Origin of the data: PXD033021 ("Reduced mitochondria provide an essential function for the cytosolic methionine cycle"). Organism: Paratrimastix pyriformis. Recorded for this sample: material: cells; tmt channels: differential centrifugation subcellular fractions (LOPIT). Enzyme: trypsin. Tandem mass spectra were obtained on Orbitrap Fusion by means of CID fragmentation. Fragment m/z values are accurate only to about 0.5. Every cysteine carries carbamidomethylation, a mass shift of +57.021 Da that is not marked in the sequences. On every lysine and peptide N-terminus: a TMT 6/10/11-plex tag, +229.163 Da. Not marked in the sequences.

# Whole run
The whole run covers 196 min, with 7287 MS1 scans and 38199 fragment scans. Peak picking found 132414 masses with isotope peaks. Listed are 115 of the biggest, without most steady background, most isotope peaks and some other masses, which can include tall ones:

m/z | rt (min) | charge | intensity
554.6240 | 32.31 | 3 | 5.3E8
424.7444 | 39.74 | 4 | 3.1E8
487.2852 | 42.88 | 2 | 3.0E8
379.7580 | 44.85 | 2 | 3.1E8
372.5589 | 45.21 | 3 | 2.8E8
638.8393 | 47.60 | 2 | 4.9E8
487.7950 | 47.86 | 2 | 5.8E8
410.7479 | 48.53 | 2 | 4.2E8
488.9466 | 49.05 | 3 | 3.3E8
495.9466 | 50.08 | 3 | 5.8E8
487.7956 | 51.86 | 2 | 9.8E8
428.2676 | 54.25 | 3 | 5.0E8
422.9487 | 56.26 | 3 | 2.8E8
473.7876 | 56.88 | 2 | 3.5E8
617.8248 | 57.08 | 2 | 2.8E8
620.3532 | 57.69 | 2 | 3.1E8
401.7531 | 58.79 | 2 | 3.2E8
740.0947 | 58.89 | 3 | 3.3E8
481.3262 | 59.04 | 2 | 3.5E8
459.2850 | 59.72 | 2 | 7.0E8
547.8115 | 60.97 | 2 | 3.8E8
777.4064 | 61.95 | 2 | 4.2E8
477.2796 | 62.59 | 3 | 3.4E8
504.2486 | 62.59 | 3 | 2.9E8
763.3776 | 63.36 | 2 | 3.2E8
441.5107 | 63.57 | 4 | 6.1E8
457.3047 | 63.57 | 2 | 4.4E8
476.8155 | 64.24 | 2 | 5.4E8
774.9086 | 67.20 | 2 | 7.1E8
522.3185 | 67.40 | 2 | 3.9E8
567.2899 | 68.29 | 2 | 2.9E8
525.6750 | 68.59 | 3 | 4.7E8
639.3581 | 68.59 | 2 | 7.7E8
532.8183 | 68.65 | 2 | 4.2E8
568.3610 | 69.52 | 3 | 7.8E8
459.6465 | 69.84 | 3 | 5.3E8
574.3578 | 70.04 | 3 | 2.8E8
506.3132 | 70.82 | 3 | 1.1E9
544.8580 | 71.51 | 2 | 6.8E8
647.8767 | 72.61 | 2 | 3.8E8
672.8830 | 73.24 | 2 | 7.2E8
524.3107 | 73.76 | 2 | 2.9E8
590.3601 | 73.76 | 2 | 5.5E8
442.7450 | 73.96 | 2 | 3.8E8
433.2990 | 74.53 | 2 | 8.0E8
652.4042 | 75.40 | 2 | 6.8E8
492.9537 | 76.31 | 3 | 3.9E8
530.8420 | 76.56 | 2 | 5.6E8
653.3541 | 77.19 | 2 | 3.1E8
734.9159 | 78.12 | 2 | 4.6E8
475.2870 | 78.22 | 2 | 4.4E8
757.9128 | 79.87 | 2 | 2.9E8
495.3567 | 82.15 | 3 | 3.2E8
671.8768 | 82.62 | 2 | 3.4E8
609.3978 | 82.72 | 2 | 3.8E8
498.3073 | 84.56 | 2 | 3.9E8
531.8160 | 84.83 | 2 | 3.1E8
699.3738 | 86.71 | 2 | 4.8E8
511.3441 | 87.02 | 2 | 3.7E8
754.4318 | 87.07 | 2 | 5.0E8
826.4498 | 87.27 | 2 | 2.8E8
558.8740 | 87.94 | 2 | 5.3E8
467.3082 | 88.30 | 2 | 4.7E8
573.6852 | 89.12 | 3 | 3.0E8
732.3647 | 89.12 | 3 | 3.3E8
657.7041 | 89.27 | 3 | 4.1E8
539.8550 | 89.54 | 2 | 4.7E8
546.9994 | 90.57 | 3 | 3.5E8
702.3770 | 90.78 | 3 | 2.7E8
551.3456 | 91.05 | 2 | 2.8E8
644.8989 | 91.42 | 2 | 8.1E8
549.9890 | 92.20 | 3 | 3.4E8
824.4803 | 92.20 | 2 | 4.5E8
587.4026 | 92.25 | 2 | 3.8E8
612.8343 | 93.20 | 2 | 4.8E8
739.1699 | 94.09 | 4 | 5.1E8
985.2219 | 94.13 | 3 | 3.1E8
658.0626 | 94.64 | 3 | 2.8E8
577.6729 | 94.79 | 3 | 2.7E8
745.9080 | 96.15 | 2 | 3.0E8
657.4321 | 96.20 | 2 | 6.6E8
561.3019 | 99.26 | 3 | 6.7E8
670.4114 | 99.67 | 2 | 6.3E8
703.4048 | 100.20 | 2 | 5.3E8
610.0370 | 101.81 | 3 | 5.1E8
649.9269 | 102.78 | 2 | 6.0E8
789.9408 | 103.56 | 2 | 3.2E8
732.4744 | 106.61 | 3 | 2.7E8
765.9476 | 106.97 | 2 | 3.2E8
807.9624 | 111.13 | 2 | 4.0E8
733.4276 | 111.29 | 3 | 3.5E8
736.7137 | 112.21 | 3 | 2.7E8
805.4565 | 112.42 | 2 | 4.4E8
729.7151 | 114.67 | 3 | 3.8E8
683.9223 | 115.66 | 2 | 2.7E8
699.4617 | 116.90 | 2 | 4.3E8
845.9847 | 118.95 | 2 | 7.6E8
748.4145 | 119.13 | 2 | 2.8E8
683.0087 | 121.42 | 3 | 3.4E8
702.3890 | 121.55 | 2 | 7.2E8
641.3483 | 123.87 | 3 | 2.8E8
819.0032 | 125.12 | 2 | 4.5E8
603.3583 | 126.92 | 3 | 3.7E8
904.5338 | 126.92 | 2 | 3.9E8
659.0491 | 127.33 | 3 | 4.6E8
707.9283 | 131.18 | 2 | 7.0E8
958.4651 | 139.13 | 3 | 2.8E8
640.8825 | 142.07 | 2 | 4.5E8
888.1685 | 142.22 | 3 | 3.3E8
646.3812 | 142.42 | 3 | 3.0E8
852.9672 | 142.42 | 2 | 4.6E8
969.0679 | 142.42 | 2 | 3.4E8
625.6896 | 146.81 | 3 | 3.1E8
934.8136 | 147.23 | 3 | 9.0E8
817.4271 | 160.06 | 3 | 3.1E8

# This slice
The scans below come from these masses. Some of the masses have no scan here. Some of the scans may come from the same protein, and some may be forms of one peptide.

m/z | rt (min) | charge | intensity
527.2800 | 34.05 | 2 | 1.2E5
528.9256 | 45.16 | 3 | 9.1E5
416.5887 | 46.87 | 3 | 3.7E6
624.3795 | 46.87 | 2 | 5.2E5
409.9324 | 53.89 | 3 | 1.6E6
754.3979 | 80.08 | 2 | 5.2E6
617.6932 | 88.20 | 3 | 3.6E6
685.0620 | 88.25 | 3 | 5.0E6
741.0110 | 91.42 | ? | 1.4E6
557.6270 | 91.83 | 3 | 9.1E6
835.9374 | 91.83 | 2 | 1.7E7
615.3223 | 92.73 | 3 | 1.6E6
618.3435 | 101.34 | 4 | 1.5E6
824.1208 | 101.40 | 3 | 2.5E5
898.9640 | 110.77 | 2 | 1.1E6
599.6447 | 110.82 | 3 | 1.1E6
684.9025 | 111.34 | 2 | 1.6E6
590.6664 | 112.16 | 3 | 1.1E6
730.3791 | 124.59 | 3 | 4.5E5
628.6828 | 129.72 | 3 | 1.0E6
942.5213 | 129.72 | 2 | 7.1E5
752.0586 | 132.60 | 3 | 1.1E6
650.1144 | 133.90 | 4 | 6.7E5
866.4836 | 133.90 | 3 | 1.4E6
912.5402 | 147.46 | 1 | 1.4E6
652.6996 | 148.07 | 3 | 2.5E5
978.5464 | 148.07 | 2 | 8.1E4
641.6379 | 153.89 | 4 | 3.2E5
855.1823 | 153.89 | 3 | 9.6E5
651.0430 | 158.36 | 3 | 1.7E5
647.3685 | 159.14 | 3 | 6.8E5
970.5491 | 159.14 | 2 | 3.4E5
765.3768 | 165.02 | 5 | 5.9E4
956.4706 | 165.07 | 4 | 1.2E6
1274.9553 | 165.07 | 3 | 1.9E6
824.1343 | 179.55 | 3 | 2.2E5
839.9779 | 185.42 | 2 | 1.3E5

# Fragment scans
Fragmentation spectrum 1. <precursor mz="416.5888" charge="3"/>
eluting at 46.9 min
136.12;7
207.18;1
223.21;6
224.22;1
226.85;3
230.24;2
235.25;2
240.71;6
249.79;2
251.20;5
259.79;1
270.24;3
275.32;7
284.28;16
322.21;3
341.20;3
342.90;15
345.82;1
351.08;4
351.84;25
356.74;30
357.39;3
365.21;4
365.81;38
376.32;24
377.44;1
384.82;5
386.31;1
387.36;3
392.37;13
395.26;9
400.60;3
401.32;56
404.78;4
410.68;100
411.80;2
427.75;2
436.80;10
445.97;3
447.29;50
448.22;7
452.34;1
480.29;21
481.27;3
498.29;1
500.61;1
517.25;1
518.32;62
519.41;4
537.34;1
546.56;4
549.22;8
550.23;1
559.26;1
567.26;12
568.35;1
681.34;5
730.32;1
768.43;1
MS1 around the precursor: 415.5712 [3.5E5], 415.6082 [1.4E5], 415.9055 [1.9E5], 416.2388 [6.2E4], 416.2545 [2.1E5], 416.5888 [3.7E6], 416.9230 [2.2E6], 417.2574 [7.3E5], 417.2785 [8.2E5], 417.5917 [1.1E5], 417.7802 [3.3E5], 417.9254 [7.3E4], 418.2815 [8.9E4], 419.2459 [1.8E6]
Assignment: LHSYAAK, 0.99
Annotated peaks:
imm(Y) 136.12
b2²⁺ 240.71
b3²⁺ 284.28
y4²⁺ 341.20
b4-H2O²⁺ 356.74
b4²⁺ 365.81
y1 376.32
y1 M+1 377.44
y5²⁺ 384.82
b5-H2O²⁺ 392.37
b5²⁺ 401.32
parent-H2O³⁺ 410.68
b6-H2O²⁺ 427.75
b6²⁺ 436.80
y2 447.29
y2 M+1 448.22
b2 480.29
b2 M+1 481.27
y3 518.32
y3 M+1 519.41
b3-H2O 549.22
b3-H2O M+1 550.23
b3 567.26
b3 M+1 568.35
y4 681.34
y5 768.43

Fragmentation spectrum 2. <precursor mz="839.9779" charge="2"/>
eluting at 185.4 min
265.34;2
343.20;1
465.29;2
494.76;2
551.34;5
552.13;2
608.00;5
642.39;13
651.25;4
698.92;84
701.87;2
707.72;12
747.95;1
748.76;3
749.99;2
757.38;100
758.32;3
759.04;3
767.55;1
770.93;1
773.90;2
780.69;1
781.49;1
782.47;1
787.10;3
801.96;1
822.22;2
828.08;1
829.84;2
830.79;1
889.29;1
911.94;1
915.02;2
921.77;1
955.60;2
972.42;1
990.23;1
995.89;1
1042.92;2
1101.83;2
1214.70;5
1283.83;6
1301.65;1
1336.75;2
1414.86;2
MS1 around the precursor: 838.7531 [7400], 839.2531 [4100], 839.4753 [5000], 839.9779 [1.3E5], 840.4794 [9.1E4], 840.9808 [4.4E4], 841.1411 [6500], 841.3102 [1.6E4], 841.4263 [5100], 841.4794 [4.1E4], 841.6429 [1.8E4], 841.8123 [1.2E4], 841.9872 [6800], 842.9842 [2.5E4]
Assignment: IISSENDLISIVF, 0.90
Annotated peaks:
y2 265.34
y4 465.29
b8 1101.83
b9 1214.70
b10-H2O 1283.83
y12 1336.75
b11 1414.86

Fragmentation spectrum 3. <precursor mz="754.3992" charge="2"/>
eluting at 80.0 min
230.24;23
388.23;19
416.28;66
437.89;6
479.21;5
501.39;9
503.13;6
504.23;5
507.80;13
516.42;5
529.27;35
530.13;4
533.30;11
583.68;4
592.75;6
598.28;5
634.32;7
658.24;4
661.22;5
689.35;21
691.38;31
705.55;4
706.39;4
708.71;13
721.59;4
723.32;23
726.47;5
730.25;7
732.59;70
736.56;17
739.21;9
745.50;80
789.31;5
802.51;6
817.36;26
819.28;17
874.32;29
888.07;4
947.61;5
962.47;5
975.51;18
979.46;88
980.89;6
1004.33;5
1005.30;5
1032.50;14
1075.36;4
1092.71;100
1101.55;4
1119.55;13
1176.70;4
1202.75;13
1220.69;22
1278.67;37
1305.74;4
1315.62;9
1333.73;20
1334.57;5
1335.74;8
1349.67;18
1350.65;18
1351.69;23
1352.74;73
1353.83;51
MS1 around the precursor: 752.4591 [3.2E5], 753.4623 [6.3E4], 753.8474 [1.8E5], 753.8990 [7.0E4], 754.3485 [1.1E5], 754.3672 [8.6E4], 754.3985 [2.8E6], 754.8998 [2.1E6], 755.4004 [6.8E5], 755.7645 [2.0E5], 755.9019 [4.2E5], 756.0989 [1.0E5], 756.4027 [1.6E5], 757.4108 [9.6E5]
Assignment: WICQGTGSTLR, 0.99
Annotated peaks:
a1 388.23
b1 416.28
a2 501.39
b2 529.27
b2 M+1 530.13
y5 533.30
y6 634.32
a3 661.22
b3 689.35
y7 691.38
parent-H2O²⁺ 745.50
a4 789.31
y8-NH3 802.51
b4 817.36
y8 819.28
b5 874.32
y9-NH3 962.47
b6 975.51
y9 979.46
b7 1032.50
y10 1092.71
b8-H2O 1101.55
b8 1119.55
b9-H2O 1202.75
b9 1220.69
a10 1305.74
b10-H2O 1315.62
b10 1333.73
b10 M+1 1334.57

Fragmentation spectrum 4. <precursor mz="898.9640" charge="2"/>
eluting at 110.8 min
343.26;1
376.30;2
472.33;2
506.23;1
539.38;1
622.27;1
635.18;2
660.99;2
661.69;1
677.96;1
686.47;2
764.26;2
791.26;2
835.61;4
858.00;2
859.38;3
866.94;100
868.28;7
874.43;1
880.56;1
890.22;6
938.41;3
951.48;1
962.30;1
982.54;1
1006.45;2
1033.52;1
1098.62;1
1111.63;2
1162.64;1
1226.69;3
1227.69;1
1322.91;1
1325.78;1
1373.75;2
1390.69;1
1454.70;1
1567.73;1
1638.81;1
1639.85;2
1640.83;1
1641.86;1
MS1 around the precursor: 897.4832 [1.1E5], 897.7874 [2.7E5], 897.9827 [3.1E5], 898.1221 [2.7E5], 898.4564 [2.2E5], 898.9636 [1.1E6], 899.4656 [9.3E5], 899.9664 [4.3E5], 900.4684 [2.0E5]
Assignment: LYEEAFEM[Oxidation]YK, 0.90
Annotated peaks:
b3 635.18
b4 764.26
b5 835.61
parent-H2O²⁺ 890.22
b7 1111.63

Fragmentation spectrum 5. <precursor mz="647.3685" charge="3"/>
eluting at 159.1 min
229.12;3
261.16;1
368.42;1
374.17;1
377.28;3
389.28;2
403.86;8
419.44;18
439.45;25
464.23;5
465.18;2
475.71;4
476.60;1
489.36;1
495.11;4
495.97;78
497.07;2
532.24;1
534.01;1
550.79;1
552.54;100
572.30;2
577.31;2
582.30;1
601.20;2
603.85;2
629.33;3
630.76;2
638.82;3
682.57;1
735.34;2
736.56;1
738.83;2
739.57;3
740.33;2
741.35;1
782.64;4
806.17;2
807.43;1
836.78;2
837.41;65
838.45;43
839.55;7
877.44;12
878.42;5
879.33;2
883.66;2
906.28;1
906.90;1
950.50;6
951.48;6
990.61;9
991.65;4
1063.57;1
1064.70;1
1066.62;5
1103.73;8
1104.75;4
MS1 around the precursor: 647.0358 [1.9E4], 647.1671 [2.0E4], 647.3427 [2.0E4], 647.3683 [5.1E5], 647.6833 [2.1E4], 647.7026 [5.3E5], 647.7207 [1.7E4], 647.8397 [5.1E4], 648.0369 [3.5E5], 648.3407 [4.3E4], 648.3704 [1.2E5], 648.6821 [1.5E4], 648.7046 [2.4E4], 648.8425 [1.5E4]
Assignment: TAGLYAALIPYLSMAR, 0.99
Annotated peaks:
y2-NH3 229.12
y3 377.28
b6²⁺ 403.86
y7²⁺ 419.44
b7²⁺ 439.45
y4 464.23
y4 M+1 465.18
y8²⁺ 475.71
b8²⁺ 495.97
b9²⁺ 552.54
b4 572.30
y5 577.31
b13²⁺ 782.64
y7 837.41
y7 M+1 838.45
b7 877.44
b7 M+1 878.42
y8 950.50
b8 990.61
b8 M+1 991.65
y9 1063.57
b9 1103.73
b9 M+1 1104.75

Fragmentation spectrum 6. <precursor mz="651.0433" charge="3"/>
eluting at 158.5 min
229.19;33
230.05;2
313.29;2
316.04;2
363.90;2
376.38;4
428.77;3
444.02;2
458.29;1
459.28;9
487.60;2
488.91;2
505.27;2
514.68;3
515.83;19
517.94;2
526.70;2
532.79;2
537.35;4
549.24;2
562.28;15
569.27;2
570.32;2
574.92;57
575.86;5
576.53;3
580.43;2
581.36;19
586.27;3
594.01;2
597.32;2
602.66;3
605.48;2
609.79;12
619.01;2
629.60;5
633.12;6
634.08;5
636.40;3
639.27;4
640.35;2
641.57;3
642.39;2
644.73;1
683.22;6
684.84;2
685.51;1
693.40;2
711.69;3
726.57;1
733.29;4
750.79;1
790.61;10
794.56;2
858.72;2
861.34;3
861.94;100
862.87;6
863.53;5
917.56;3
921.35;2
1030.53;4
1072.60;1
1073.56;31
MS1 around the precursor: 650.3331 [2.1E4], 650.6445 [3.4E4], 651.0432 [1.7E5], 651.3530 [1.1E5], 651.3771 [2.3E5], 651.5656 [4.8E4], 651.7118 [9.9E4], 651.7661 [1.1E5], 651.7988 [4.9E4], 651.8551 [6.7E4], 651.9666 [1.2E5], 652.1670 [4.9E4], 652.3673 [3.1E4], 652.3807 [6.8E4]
Assignment: FGDPSIALMGFKPL, 0.99
Annotated peaks:
y2 229.19
b7²⁺ 459.28
b8²⁺ 515.83
y7²⁺ 517.94
b9²⁺ 581.36
y3 586.27
b10²⁺ or y9²⁺ 609.79
y5 790.61
b12²⁺ 861.94
b7 917.56
b8 1030.53

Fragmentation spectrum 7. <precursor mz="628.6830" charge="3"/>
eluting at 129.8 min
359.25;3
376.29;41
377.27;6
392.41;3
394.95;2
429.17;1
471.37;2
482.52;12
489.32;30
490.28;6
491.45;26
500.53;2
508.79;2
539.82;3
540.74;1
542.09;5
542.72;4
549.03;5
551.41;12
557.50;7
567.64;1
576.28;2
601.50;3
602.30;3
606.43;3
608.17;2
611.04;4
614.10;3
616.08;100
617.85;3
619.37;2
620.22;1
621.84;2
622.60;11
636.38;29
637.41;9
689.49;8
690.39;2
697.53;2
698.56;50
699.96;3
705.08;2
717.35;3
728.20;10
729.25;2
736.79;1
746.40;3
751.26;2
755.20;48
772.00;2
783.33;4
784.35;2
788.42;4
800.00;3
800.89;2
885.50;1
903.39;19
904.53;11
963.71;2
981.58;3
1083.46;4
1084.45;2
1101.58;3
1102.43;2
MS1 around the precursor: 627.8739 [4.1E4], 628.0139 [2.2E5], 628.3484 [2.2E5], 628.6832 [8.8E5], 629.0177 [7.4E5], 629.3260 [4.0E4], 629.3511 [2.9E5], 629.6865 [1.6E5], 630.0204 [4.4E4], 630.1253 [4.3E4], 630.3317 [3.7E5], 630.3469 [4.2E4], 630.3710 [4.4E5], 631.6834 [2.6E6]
Assignment: VVCEADPTFFLK, 0.99
Annotated peaks:
y1 376.29
y1 M+1 377.27
y4²⁺ 392.41
y6-H2O²⁺ 482.52
y2 489.32
y2 M+1 490.28
y6²⁺ 491.45
y7-H2O²⁺ 539.82
b8²⁺ 551.41
b9-H2O²⁺ 616.08
parent-H2O³⁺ 622.60
y3 636.38
y3 M+1 637.41
b10-H2O²⁺ 689.49
b10²⁺ 698.56
b4 717.35
b11²⁺ 755.20
b5 788.42
b6 903.39
b6 M+1 904.53
y6 981.58
b8-H2O 1083.46
b8-H2O M+1 1084.45
b8 1101.58
b8 M+1 1102.43

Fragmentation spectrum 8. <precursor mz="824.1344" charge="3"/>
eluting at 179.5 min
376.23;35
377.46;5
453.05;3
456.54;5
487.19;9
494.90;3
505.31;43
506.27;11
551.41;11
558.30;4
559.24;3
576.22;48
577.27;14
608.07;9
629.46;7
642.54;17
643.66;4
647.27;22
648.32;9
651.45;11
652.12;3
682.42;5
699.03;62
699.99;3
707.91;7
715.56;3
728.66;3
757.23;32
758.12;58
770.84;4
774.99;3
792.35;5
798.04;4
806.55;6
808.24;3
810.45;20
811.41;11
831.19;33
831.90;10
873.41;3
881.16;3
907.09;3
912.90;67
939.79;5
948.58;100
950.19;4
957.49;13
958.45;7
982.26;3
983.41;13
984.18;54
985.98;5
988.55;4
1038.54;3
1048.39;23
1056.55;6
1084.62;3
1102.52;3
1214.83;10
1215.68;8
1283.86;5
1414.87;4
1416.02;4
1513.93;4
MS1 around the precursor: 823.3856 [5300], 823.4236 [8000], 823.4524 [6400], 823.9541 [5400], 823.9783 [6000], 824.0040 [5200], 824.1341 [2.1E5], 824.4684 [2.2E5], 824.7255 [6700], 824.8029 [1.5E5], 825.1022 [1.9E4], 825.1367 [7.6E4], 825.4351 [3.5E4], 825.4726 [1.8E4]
Against scan 2, the neutral mass is about 791.44 Da heavier. Shared peaks include that scan's b9 and b11. Moved by the same mass: scan 2's y2 to 1056.55 (y7 here).
Assignment: IISSENDLISIVFYAAEK, 0.99
Annotated peaks:
y1 376.23
y2-H2O 487.19
y2 505.31
y2 M+1 506.27
b8²⁺ 551.41
y3-H2O 558.30
y3 576.22
y3 M+1 577.27
b9²⁺ 608.07
b10-H2O²⁺ 642.54
y4 647.27
y4 M+1 648.32
b10²⁺ 651.45
b11-H2O²⁺ 699.03
b11²⁺ 707.91
b12²⁺ 757.23
y5-H2O 792.35
y5 810.45
y5 M+1 811.41
b13²⁺ 831.19
b6 873.41
b14²⁺ 912.90
y6 957.49
y6 M+1 958.45
b16²⁺ 983.41
b7 988.55
y7-H2O 1038.54
b17²⁺ 1048.39
y7 1056.55
b8-NH3 1084.62
b9 1214.83
b9 M+1 1215.68
b11 1414.87
b11 M+1 1416.02
b12 1513.93

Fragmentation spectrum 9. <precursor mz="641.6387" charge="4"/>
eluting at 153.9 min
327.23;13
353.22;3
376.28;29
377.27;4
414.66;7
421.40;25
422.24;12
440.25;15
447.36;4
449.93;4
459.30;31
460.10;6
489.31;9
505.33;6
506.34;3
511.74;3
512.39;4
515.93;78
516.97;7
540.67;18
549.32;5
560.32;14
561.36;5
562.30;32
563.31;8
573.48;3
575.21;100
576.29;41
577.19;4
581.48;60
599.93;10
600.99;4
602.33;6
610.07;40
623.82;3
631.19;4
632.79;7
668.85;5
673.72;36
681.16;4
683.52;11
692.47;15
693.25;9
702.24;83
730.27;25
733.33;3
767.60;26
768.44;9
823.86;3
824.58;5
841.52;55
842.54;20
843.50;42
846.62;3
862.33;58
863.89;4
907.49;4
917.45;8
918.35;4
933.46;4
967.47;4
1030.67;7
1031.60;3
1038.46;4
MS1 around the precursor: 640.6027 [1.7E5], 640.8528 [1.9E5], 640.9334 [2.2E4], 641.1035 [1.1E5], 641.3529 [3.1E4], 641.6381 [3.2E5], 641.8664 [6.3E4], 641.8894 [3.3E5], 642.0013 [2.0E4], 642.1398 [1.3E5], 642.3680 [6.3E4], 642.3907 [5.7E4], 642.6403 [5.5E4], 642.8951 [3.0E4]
Against scan 6, the neutral mass is about 612.42 Da heavier. Recurring here: that scan's b7, b8, b8²⁺, b9²⁺ and b12²⁺. Shifted by that mass: that scan's y2 to 841.52 (y6 here).
Assignment: FGDPSIALMGFKPLAALK, 0.99
Annotated peaks:
y1 376.28
y6²⁺ 421.40
y2 489.31
b8²⁺ 515.93
b3 549.32
y3 560.32
y3 M+1 561.36
b9²⁺ 581.48
y7²⁺ 599.93
b10²⁺ 610.07
b11²⁺ 683.52
y9²⁺ 702.24
b5 733.33
y10²⁺ 767.60
y6 841.52
y6 M+1 842.54
b12²⁺ 862.33
b7 917.45
b7 M+1 918.35
b8 1030.67
b8 M+1 1031.60

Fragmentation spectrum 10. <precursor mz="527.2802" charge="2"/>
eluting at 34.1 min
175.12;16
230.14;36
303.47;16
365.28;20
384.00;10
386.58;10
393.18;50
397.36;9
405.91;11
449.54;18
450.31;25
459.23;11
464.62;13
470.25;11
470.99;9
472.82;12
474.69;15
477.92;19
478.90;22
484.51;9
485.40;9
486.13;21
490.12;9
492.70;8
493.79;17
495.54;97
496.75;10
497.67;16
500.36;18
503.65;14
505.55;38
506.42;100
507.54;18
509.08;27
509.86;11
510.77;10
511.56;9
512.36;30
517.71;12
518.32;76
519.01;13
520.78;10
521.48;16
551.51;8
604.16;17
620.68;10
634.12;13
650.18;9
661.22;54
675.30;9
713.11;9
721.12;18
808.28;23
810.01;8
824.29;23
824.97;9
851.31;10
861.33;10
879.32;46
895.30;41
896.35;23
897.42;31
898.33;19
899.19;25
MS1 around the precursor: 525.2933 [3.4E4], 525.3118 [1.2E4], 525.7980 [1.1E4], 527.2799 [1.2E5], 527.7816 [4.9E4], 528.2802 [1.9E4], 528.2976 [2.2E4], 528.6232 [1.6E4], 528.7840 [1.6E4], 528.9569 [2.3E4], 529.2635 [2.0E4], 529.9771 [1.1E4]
Assignment: YGPSSSAR, 0.90
Annotated peaks:
y1 175.12
b1 393.18
y5-NH3 490.12
parent-H2O²⁺ 518.32
y6 604.16
y7 661.22
b6 808.28
b7-H2O 861.33
b7 879.32

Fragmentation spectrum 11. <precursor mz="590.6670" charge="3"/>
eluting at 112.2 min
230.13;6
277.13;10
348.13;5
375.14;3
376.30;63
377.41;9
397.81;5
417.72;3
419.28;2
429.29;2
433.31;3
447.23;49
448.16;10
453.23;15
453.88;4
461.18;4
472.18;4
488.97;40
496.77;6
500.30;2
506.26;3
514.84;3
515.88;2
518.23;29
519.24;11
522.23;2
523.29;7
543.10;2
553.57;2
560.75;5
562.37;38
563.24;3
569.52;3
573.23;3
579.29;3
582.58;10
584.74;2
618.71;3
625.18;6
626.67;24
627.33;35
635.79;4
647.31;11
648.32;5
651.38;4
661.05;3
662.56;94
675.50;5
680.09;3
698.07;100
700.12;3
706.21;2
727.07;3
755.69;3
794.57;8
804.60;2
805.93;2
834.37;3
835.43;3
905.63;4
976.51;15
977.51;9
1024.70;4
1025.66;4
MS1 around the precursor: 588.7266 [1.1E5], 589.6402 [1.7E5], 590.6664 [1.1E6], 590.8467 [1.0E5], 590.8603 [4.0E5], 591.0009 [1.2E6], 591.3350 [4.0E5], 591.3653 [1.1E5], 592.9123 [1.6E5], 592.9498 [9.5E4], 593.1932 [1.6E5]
Assignment: LEAYQAAFEAAK, 0.99
Annotated peaks:
y1 376.30
y1 M+1 377.41
y2-H2O 429.29
y6²⁺ 433.31
y2 447.23
y2 M+1 448.16
b6²⁺ 453.23
b2 472.18
b7²⁺ 488.97
y3-H2O 500.30
y3 518.23
y3 M+1 519.24
b8²⁺ 562.37
b9²⁺ 626.67
y4 647.31
y4 M+1 648.32
b10²⁺ 662.56
b11²⁺ 698.07
y5 794.57
b5 834.37
b6 905.63
b7 976.51
b7 M+1 977.51

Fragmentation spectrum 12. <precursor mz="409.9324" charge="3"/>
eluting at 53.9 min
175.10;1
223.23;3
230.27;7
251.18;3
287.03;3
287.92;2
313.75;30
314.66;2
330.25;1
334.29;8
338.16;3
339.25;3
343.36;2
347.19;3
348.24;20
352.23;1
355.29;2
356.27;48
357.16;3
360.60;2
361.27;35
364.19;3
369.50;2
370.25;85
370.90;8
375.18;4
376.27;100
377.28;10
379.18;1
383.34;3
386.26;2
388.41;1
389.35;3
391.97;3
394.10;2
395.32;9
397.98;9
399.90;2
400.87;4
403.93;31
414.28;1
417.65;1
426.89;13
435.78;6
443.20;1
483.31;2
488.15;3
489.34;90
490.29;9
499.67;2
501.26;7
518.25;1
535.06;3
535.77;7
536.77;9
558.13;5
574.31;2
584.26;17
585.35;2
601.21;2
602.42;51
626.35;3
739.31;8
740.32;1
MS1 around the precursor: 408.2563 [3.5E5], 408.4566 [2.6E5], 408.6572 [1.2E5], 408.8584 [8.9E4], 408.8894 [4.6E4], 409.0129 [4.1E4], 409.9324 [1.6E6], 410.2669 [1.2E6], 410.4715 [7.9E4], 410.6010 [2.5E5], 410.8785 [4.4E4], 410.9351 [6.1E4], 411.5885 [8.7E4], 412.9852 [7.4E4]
Assignment: LASTHIK, 0.99
Annotated peaks:
y3²⁺ 313.75
b5-H2O²⁺ 361.27
y4²⁺ 364.19
b5²⁺ 370.25
y1 376.27
y1 M+1 377.28
parent-H2O³⁺ 403.93
b6²⁺ 426.89
y2 489.34
y2 M+1 490.29
b3 501.26
b4-H2O 584.26
b4-H2O M+1 585.35
b4 602.42
y3 626.35
b5 739.31
b5 M+1 740.32

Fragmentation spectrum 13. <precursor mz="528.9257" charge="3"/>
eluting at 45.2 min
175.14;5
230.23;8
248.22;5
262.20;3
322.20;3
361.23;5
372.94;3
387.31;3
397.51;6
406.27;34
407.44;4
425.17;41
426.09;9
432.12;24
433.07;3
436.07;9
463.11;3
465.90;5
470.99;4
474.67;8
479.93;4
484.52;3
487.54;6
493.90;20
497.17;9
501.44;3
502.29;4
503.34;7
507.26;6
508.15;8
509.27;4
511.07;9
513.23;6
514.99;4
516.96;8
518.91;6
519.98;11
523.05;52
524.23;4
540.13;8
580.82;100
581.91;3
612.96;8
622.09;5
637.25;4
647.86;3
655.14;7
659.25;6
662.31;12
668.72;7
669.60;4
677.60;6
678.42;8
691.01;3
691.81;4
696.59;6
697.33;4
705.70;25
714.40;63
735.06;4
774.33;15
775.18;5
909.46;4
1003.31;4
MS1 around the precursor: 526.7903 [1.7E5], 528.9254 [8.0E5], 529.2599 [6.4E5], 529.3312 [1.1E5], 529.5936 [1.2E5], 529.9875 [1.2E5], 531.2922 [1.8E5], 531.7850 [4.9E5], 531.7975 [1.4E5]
Assignment: MAVQDRDDYSR, 0.99
Annotated peaks:
y1 175.14
y2 262.20
b1 361.23
y6²⁺ 406.27
y3 425.17
y3 M+1 426.09
b2 432.12
b2 M+1 433.07
b3-H2O 513.23
y4 540.13
b8²⁺ 580.82
y5 655.14
b4 659.25
b9²⁺ 662.31
b10²⁺ 705.70
b5 774.33
b5 M+1 775.18

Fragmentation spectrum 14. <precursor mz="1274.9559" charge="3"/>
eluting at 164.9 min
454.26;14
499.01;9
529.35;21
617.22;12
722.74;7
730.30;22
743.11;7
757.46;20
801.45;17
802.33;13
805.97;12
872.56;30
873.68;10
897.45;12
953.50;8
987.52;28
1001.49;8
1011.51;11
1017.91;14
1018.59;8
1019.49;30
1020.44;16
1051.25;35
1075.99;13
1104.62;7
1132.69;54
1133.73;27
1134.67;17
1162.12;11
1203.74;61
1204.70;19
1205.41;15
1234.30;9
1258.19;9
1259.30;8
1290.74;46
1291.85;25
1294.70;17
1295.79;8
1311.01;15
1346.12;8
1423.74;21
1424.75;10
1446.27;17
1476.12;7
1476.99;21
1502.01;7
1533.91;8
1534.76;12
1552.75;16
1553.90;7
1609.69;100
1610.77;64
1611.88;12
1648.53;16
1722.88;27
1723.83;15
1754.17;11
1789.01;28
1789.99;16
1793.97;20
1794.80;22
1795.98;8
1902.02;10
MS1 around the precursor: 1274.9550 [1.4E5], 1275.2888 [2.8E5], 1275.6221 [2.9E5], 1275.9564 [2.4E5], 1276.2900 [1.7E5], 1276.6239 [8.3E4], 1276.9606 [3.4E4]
Assignment: LADLDDFIASPNTADLQAIGEECFGEALYHAAR, 0.99
Annotated peaks:
y4 454.26
b3 529.35
b5 757.46
y7 801.45
b6 872.56
b6 M+1 873.68
y16²⁺ 897.45
y9 987.52
b7-H2O 1001.49
b7 1019.49
b7 M+1 1020.44
b18²⁺ 1051.25
y19²⁺ 1075.99
a8 1104.62
b8 1132.69
b8 M+1 1133.73
y10 1134.67
b9 1203.74
b9 M+1 1204.70
y23-H2O²⁺ 1258.19
b10 1290.74
b10 M+1 1291.85
y11 1294.70
y11 M+1 1295.79
y24²⁺ 1311.01
y25²⁺ 1346.12
y12 1423.74
y12 M+1 1424.75
y27²⁺ 1476.12
b12 1502.01
y28²⁺ 1533.91
y13-H2O 1534.76
y13 1552.75
y13 M+1 1553.90
y14 1609.69
y14 M+1 1610.77
y15 1722.88
y15 M+1 1723.83
b30²⁺ 1754.17
b15 1789.01
b15 M+1 1789.99
y16 1793.97
y16 M+1 1794.80
b16 1902.02

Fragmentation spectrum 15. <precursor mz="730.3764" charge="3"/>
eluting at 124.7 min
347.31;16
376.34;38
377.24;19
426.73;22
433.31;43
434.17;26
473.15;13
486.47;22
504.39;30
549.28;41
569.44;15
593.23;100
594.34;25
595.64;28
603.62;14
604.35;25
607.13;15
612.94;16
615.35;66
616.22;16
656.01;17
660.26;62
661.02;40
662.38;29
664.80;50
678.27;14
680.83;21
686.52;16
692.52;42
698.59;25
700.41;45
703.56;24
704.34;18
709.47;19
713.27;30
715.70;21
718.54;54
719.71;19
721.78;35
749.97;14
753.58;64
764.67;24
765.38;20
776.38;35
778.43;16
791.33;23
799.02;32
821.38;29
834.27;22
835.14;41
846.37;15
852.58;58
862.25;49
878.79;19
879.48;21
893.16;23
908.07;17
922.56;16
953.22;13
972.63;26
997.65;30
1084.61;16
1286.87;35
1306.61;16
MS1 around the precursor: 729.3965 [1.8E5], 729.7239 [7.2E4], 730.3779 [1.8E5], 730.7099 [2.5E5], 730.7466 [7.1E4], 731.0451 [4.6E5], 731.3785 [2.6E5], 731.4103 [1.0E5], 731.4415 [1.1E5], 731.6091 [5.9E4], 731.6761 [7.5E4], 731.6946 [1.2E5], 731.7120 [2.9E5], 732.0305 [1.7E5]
Assignment: LMVSSDQFSICVCGK, 0.95
Annotated peaks:
y1 376.34
y5²⁺ 426.73
y2 433.31
b8²⁺ 569.44
y3 593.23
y3 M+1 594.34
b9²⁺ 612.94
b4 or b10-H2O²⁺ 660.26
y9²⁺ 664.80
y4 692.52
y10²⁺ 721.78
y11²⁺ 765.38
b12²⁺ 799.02
y5 852.58
b6 862.25
b13²⁺ 878.79

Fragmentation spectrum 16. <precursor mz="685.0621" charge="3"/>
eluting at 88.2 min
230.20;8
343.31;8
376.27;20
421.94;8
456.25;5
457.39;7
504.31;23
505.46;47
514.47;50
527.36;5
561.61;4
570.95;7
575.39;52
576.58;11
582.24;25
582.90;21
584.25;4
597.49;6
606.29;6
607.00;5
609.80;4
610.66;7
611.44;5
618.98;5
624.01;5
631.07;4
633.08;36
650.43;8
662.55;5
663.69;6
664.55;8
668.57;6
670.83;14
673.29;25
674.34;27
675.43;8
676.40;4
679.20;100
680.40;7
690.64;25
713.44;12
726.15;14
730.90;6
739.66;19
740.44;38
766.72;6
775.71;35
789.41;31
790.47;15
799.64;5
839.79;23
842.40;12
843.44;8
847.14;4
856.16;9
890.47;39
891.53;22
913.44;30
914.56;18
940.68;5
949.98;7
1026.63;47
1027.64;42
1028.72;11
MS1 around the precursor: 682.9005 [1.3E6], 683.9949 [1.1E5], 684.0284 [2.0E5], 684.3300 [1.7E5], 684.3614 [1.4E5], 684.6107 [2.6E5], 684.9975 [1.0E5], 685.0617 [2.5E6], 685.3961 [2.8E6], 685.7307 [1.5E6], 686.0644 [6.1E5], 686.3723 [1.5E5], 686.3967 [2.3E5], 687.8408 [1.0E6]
Assignment: ILAGEEAIHTDVAQK, 0.99
Annotated peaks:
b1 343.31
y1 376.27
b2 456.25
b7²⁺ 457.39
y2 504.31
y7²⁺ 514.47
b3 527.36
y3 575.39
y3 M+1 576.58
b9²⁺ 582.24
b4 584.25
y9²⁺ 606.29
b10²⁺ 633.08
y10²⁺ 670.83
y4 674.34
y4 M+1 675.43
parent-H2O³⁺ 679.20
b11²⁺ 690.64
b5 713.44
b12-H2O²⁺ 730.90
b13²⁺ 775.71
y5 789.41
y5 M+1 790.47
y13²⁺ 799.64
b14²⁺ 839.79
b6 842.40
b6 M+1 843.44
y14²⁺ 856.16
y6 890.47
y6 M+1 891.53
b7 913.44
b7 M+1 914.56
b8 1026.63

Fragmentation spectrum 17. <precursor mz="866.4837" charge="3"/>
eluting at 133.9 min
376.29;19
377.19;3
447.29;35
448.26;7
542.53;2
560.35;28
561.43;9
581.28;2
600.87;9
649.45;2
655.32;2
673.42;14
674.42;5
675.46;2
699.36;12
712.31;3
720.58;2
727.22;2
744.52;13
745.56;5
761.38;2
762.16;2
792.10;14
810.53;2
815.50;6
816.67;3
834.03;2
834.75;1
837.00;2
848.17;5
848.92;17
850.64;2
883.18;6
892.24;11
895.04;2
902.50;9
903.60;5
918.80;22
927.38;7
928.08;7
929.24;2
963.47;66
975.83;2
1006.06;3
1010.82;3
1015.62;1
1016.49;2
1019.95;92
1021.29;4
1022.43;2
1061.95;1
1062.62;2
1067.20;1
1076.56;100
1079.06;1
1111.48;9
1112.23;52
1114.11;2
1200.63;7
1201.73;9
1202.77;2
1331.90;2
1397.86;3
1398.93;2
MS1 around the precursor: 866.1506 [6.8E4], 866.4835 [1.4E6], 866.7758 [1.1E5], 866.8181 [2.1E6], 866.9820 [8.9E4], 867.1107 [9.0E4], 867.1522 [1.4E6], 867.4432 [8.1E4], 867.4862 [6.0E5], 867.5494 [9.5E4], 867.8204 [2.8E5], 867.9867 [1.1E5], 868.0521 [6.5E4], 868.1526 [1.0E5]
Assignment: VHDGTAFAGDPVGELSAALIAK, 0.99
Annotated peaks:
y1 376.29
y1 M+1 377.19
y2 447.29
y3 560.35
y3 M+1 561.43
b10²⁺ 600.87
y4 673.42
y4 M+1 674.42
b13²⁺ 727.22
y5 744.52
y5 M+1 745.56
b14²⁺ 792.10
y6 815.50
y6 M+1 816.67
b15²⁺ 848.92
b16²⁺ 892.24
y7 902.50
y7 M+1 903.60
b17²⁺ 927.38
b18²⁺ 963.47
b19²⁺ 1019.95
b20²⁺ 1076.56
b21²⁺ 1111.48
b10 1200.63
y10 1201.73
y10 M+1 1202.77
y12 1397.86
y12 M+1 1398.93

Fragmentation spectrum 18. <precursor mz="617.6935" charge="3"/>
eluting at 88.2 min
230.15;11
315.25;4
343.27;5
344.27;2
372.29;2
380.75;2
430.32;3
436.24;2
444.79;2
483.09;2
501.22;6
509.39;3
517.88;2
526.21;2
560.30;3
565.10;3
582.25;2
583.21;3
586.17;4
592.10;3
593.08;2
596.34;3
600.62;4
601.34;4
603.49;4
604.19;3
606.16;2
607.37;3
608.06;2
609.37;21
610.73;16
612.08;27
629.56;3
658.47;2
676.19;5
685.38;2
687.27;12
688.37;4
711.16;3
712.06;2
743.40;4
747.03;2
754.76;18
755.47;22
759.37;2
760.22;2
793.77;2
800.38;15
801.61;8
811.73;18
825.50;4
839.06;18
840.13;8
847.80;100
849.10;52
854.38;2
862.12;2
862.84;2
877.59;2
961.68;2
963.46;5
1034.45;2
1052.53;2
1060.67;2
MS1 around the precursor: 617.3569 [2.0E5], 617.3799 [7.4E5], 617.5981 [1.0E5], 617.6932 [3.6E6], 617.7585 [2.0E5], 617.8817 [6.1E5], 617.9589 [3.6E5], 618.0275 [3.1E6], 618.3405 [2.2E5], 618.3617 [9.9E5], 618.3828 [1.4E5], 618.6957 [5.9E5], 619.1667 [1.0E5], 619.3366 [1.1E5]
Assignment: ISAWLYQNNKR, 0.99
Annotated peaks:
a1 315.25
b1 343.27
b2 430.32
b3 501.22
y6²⁺ 526.21
b4 687.27
b4 M+1 688.37
y4-NH3 743.40
y10²⁺ 754.76
b5 800.38
b10²⁺ 839.06
b6 963.46
y6-NH3 1034.45

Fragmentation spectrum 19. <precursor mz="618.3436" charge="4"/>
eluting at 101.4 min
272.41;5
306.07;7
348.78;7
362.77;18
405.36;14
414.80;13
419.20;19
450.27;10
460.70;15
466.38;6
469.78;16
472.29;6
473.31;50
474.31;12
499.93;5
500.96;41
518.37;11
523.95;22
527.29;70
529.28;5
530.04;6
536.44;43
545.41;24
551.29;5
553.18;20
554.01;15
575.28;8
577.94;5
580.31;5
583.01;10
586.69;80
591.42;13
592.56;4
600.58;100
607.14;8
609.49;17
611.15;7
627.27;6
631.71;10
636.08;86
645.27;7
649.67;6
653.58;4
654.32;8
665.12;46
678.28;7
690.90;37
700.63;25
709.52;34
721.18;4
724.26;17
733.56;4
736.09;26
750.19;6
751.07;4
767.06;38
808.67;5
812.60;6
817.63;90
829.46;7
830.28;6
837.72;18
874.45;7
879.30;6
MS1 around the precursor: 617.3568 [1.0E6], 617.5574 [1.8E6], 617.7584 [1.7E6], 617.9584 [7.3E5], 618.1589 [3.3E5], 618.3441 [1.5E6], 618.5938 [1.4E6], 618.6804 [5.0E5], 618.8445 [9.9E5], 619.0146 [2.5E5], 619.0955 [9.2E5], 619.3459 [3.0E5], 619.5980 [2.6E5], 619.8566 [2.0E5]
Assignment: HEDLITDFAQATAGAAKPR, 0.99
Annotated peaks:
y2 272.41
b4²⁺ 362.77
y8²⁺ 500.96
y9²⁺ 536.44
y10²⁺ 600.58
y11²⁺ 636.08
y4 or b10²⁺ 700.63
y12²⁺ 709.52
b11²⁺ 736.09
y13²⁺ 767.06
y14²⁺ 817.63
b5 837.72

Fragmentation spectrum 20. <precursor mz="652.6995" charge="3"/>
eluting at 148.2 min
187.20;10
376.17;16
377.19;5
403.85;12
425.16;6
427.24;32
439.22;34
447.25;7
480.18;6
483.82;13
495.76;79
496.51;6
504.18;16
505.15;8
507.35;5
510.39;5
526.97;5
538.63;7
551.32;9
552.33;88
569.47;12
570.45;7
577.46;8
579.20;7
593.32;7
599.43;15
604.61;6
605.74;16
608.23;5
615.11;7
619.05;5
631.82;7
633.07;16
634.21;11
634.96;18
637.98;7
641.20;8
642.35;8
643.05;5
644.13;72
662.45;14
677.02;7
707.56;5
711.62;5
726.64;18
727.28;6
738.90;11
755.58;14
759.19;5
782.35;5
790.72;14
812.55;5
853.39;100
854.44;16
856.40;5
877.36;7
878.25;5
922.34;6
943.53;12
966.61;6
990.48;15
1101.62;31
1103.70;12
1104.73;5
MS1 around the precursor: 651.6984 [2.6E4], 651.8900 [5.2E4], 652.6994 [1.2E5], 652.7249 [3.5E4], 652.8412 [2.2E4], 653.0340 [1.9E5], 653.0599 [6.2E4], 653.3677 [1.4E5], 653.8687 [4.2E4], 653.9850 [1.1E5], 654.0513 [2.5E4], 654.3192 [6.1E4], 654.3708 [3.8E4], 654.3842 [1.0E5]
Relative to scan 5, the neutral mass is about 15.99 Da heavier. The peaks in common include scan 5's b6²⁺, b7, b7²⁺, b8, b8²⁺, b9 and b9²⁺. Moved by the same mass, divided by the ion's charge: scan 5's y4 to 480.18, y5 to 593.32, y7 to 853.39, y7²⁺ to 427.24, y8 to 966.61.
Assignment: TAGLYAALIPYLSM[Oxidation]AR, 0.90
Annotated peaks:
y3-NH3 376.17
y3-NH3 M+1 377.19
b6²⁺ 403.85
y7²⁺ 427.24
b7²⁺ 439.22
y4 480.18
y8²⁺ 483.82
b8²⁺ 495.76
b9²⁺ 552.33
y5 593.32
b12²⁺ 738.90
y7 853.39
y7 M+1 854.44
b7 877.36
b7 M+1 878.25
y8 966.61
b8 990.48
b9 1103.70
b9 M+1 1104.73

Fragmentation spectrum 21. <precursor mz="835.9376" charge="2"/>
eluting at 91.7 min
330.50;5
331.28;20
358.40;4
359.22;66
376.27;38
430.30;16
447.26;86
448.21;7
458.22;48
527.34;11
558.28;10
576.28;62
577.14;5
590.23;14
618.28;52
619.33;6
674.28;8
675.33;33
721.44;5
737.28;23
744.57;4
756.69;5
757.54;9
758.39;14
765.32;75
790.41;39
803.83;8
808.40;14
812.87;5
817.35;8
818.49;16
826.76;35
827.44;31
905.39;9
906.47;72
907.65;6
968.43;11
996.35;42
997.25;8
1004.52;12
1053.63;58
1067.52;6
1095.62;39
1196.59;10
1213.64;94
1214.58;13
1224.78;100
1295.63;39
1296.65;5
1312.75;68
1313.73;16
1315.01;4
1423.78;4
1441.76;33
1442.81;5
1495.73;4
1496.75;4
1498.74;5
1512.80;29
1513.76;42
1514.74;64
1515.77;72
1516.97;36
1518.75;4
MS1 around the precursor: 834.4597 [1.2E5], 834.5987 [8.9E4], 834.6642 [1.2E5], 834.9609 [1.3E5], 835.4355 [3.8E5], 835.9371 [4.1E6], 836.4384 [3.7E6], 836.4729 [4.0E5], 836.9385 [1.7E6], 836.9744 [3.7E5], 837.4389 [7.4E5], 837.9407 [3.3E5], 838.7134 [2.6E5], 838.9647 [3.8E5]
Assignment: EVCFACVEAK, 0.99
Annotated peaks:
a1 331.28
y1-H2O 358.40
b1 359.22
y1 376.27
a2 or y2-NH3 430.30
y2 447.26
y2 M+1 448.21
b2 458.22
y7²⁺ 527.34
y3-H2O 558.28
y3 576.28
y3 M+1 577.14
a3 590.23
b3 618.28
b3 M+1 619.33
y4 675.33
a4 737.28
b4 765.32
a5 808.40
y5-H2O 817.35
b5-H2O or y5-NH3 818.49
parent-H2O²⁺ 826.76
y6 906.47
y6 M+1 907.65
a6 968.43
b6 996.35
b6 M+1 997.25
y7 1053.63
a7 1067.52
b7 1095.62
y8-NH3 or a8 1196.59
y8 1213.64
y8 M+1 1214.58
b8 1224.78
b9 1295.63
b9 M+1 1296.65
y9 1312.75
y9 M+1 1313.73

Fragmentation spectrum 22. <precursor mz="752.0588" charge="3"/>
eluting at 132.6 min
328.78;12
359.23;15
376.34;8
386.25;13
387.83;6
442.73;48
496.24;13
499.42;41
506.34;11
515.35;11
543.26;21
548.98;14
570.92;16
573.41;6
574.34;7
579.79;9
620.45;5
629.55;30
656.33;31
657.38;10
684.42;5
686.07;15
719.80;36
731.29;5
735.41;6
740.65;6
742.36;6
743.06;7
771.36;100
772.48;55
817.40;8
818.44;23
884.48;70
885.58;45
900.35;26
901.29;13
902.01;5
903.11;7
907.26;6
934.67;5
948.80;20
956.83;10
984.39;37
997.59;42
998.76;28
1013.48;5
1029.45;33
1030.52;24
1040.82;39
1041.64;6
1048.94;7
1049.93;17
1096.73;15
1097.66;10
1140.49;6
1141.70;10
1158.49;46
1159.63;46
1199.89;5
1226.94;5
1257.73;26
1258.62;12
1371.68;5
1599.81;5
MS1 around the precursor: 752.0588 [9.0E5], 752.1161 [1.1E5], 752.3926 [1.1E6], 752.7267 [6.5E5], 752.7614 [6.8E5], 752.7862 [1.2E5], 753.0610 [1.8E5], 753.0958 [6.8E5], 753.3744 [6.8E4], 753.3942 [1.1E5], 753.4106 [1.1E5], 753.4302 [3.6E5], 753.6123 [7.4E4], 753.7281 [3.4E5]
Assignment: EALIDILVEEEDCHALR, 0.99
Annotated peaks:
y5²⁺ or b4²⁺ 328.78
y3 or b1 359.23
y6²⁺ or b5²⁺ 386.25
b6²⁺ 442.73
y4 496.24
b7²⁺ 499.42
y8-H2O²⁺ 506.34
a3 or y8²⁺ 515.35
b3 543.26
b8²⁺ 548.98
y9-H2O²⁺ 570.92
y9²⁺ 579.79
y10-H2O²⁺ 620.45
y10²⁺ 629.55
y5 656.33
y5 M+1 657.38
y11²⁺ 686.07
y6 771.36
y6 M+1 772.48
b6 884.48
b6 M+1 885.58
y7 900.35
y7 M+1 901.29
y16²⁺ or b14²⁺ 948.80
b15²⁺ 984.39
b7 997.59
b7 M+1 998.76
y8 1029.45
y8 M+1 1030.52
b16²⁺ 1040.82
b8 1096.73
b8 M+1 1097.66
y9-H2O 1140.49
y9 1158.49

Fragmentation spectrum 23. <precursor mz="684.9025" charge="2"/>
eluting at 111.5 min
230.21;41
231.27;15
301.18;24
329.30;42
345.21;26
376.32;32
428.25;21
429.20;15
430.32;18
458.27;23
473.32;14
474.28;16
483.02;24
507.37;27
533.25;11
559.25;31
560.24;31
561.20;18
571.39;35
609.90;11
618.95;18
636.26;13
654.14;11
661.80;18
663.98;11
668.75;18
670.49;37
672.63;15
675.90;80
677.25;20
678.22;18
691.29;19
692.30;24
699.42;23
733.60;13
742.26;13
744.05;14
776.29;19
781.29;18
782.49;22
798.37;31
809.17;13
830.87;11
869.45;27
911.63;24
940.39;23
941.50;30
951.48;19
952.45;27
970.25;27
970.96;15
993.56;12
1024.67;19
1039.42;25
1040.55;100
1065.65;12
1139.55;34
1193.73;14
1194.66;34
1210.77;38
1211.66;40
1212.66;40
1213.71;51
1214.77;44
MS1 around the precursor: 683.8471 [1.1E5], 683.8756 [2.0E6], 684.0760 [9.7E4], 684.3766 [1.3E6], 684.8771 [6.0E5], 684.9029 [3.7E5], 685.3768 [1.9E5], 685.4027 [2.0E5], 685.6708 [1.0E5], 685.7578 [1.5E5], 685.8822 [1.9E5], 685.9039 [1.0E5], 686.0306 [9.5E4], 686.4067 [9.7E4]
Assignment: DLLQYMK, 0.99
Annotated peaks:
b1 345.21
y1 376.32
a2 430.32
b2 458.27
y2 507.37
b3 571.39
y3 670.49
parent-H2O²⁺ 675.90
b4 699.42
y4 798.37
y5 911.63
b6 993.56
y6 1024.67

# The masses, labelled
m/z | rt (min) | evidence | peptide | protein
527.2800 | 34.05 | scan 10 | YGPSSSAR | Exo-beta-D-glucosaminidase (A0ABQ8UQ41)
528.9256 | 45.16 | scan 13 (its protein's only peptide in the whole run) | MAVQDRDDYSR | Uncharacterized protein (A0ABQ8UFI6) (rests on one peptide)
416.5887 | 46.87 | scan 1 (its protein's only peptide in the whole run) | LHSYAAK | Fcf2 pre-rRNA processing protein (A0ABQ8UIQ9) (rests on one peptide)
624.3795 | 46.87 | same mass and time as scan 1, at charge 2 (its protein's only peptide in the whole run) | LHSYAAK | Fcf2 pre-rRNA processing protein (A0ABQ8UIQ9) (rests on one peptide)
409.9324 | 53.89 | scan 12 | LASTHIK | Clathrin heavy chain (A0ABQ8U846)
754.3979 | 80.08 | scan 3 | WICQGTGSTLR | X-ray repair cross-complementing protein 5 (A0ABQ8UV38)
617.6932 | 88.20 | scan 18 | ISAWLYQNNKR | Clathrin heavy chain (A0ABQ8U846)
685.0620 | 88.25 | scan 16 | ILAGEEAIHTDVAQK | X-ray repair cross-complementing protein 5 (A0ABQ8UV38)
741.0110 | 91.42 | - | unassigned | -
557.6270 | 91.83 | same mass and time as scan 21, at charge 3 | EVCFACVEAK | Clathrin heavy chain (A0ABQ8U846)
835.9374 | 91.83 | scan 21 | EVCFACVEAK | Clathrin heavy chain (A0ABQ8U846)
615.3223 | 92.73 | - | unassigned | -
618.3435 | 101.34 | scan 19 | HEDLITDFAQATAGAAKPR | X-ray repair cross-complementing protein 5 (A0ABQ8UV38)
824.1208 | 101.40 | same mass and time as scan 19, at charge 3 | HEDLITDFAQATAGAAKPR | X-ray repair cross-complementing protein 5 (A0ABQ8UV38)
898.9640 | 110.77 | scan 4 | LYEEAFEM[Oxidation]YK | Clathrin heavy chain (A0ABQ8U846)
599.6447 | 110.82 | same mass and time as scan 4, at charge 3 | LYEEAFEM[Oxidation]YK | Clathrin heavy chain (A0ABQ8U846)
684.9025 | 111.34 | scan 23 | DLLQYMK | Exo-beta-D-glucosaminidase (A0ABQ8UQ41)
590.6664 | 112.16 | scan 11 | LEAYQAAFEAAK | Clathrin heavy chain (A0ABQ8U846)
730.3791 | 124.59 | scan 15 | LMVSSDQFSICVCGK | DNA-directed RNA polymerase subunit beta (A0ABQ8USS4)
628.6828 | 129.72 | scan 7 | VVCEADPTFFLK | DNA-directed RNA polymerase subunit beta (A0ABQ8USS4)
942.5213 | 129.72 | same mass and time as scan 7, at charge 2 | VVCEADPTFFLK | DNA-directed RNA polymerase subunit beta (A0ABQ8USS4)
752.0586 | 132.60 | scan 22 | EALIDILVEEEDCHALR | Clathrin heavy chain (A0ABQ8U846)
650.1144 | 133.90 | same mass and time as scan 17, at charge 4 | VHDGTAFAGDPVGELSAALIAK | DNA-directed RNA polymerase subunit beta (A0ABQ8USS4)
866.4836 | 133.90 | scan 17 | VHDGTAFAGDPVGELSAALIAK | DNA-directed RNA polymerase subunit beta (A0ABQ8USS4)
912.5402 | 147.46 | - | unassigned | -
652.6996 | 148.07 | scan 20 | TAGLYAALIPYLSM[Oxidation]AR | Clathrin heavy chain (A0ABQ8U846)
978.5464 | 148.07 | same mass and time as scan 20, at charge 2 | TAGLYAALIPYLSM[Oxidation]AR | Clathrin heavy chain (A0ABQ8U846)
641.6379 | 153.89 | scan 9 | FGDPSIALMGFKPLAALK | X-ray repair cross-complementing protein 5 (A0ABQ8UV38)
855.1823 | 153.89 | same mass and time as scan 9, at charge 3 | FGDPSIALMGFKPLAALK | X-ray repair cross-complementing protein 5 (A0ABQ8UV38)
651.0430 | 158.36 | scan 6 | FGDPSIALMGFKPL | X-ray repair cross-complementing protein 5 (A0ABQ8UV38)
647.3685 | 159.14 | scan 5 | TAGLYAALIPYLSMAR | Clathrin heavy chain (A0ABQ8U846)
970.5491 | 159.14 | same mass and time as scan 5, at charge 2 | TAGLYAALIPYLSMAR | Clathrin heavy chain (A0ABQ8U846)
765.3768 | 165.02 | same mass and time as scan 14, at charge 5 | LADLDDFIASPNTADLQAIGEECFGEALYHAAR | Clathrin heavy chain (A0ABQ8U846)
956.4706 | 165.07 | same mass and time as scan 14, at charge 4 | LADLDDFIASPNTADLQAIGEECFGEALYHAAR | Clathrin heavy chain (A0ABQ8U846)
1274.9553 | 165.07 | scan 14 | LADLDDFIASPNTADLQAIGEECFGEALYHAAR | Clathrin heavy chain (A0ABQ8U846)
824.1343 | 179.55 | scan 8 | IISSENDLISIVFYAAEK | X-ray repair cross-complementing protein 5 (A0ABQ8UV38)
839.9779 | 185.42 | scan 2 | IISSENDLISIVF | X-ray repair cross-complementing protein 5 (A0ABQ8UV38)

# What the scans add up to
- Scans 2, 3, 6, 8, 9, 16 and 19: 7 peptides of X-ray repair cross-complementing protein 5 (PAPYR_2269, A0ABQ8UV38). These scans cover residues 86-103, 268-282, 383-393, 421-438 and 581-599 of its 721 residues.
- Scans 4, 5, 11, 12, 14, 18, 20, 21 and 22: 8 peptides of Clathrin heavy chain (PAPYR_10260, A0ABQ8U846). These scans cover residues 1058-1067, 1153-1168, 1191-1223, 1235-1253, 1263-1272, 1477-1493 and 1522-1532 of its 1696 residues.
- Scans 7, 15 and 17: 3 peptides of DNA-directed RNA polymerase subunit beta (PAPYR_2188, A0ABQ8USS4). These scans cover residues 74-85, 947-968 and 1057-1071 of its 1120 residues.
- Scans 10 and 23: 2 peptides of Exo-beta-D-glucosaminidase (PAPYR_3238, A0ABQ8UQ41). These scans cover residues 88-94 and 999-1006 of its 1293 residues.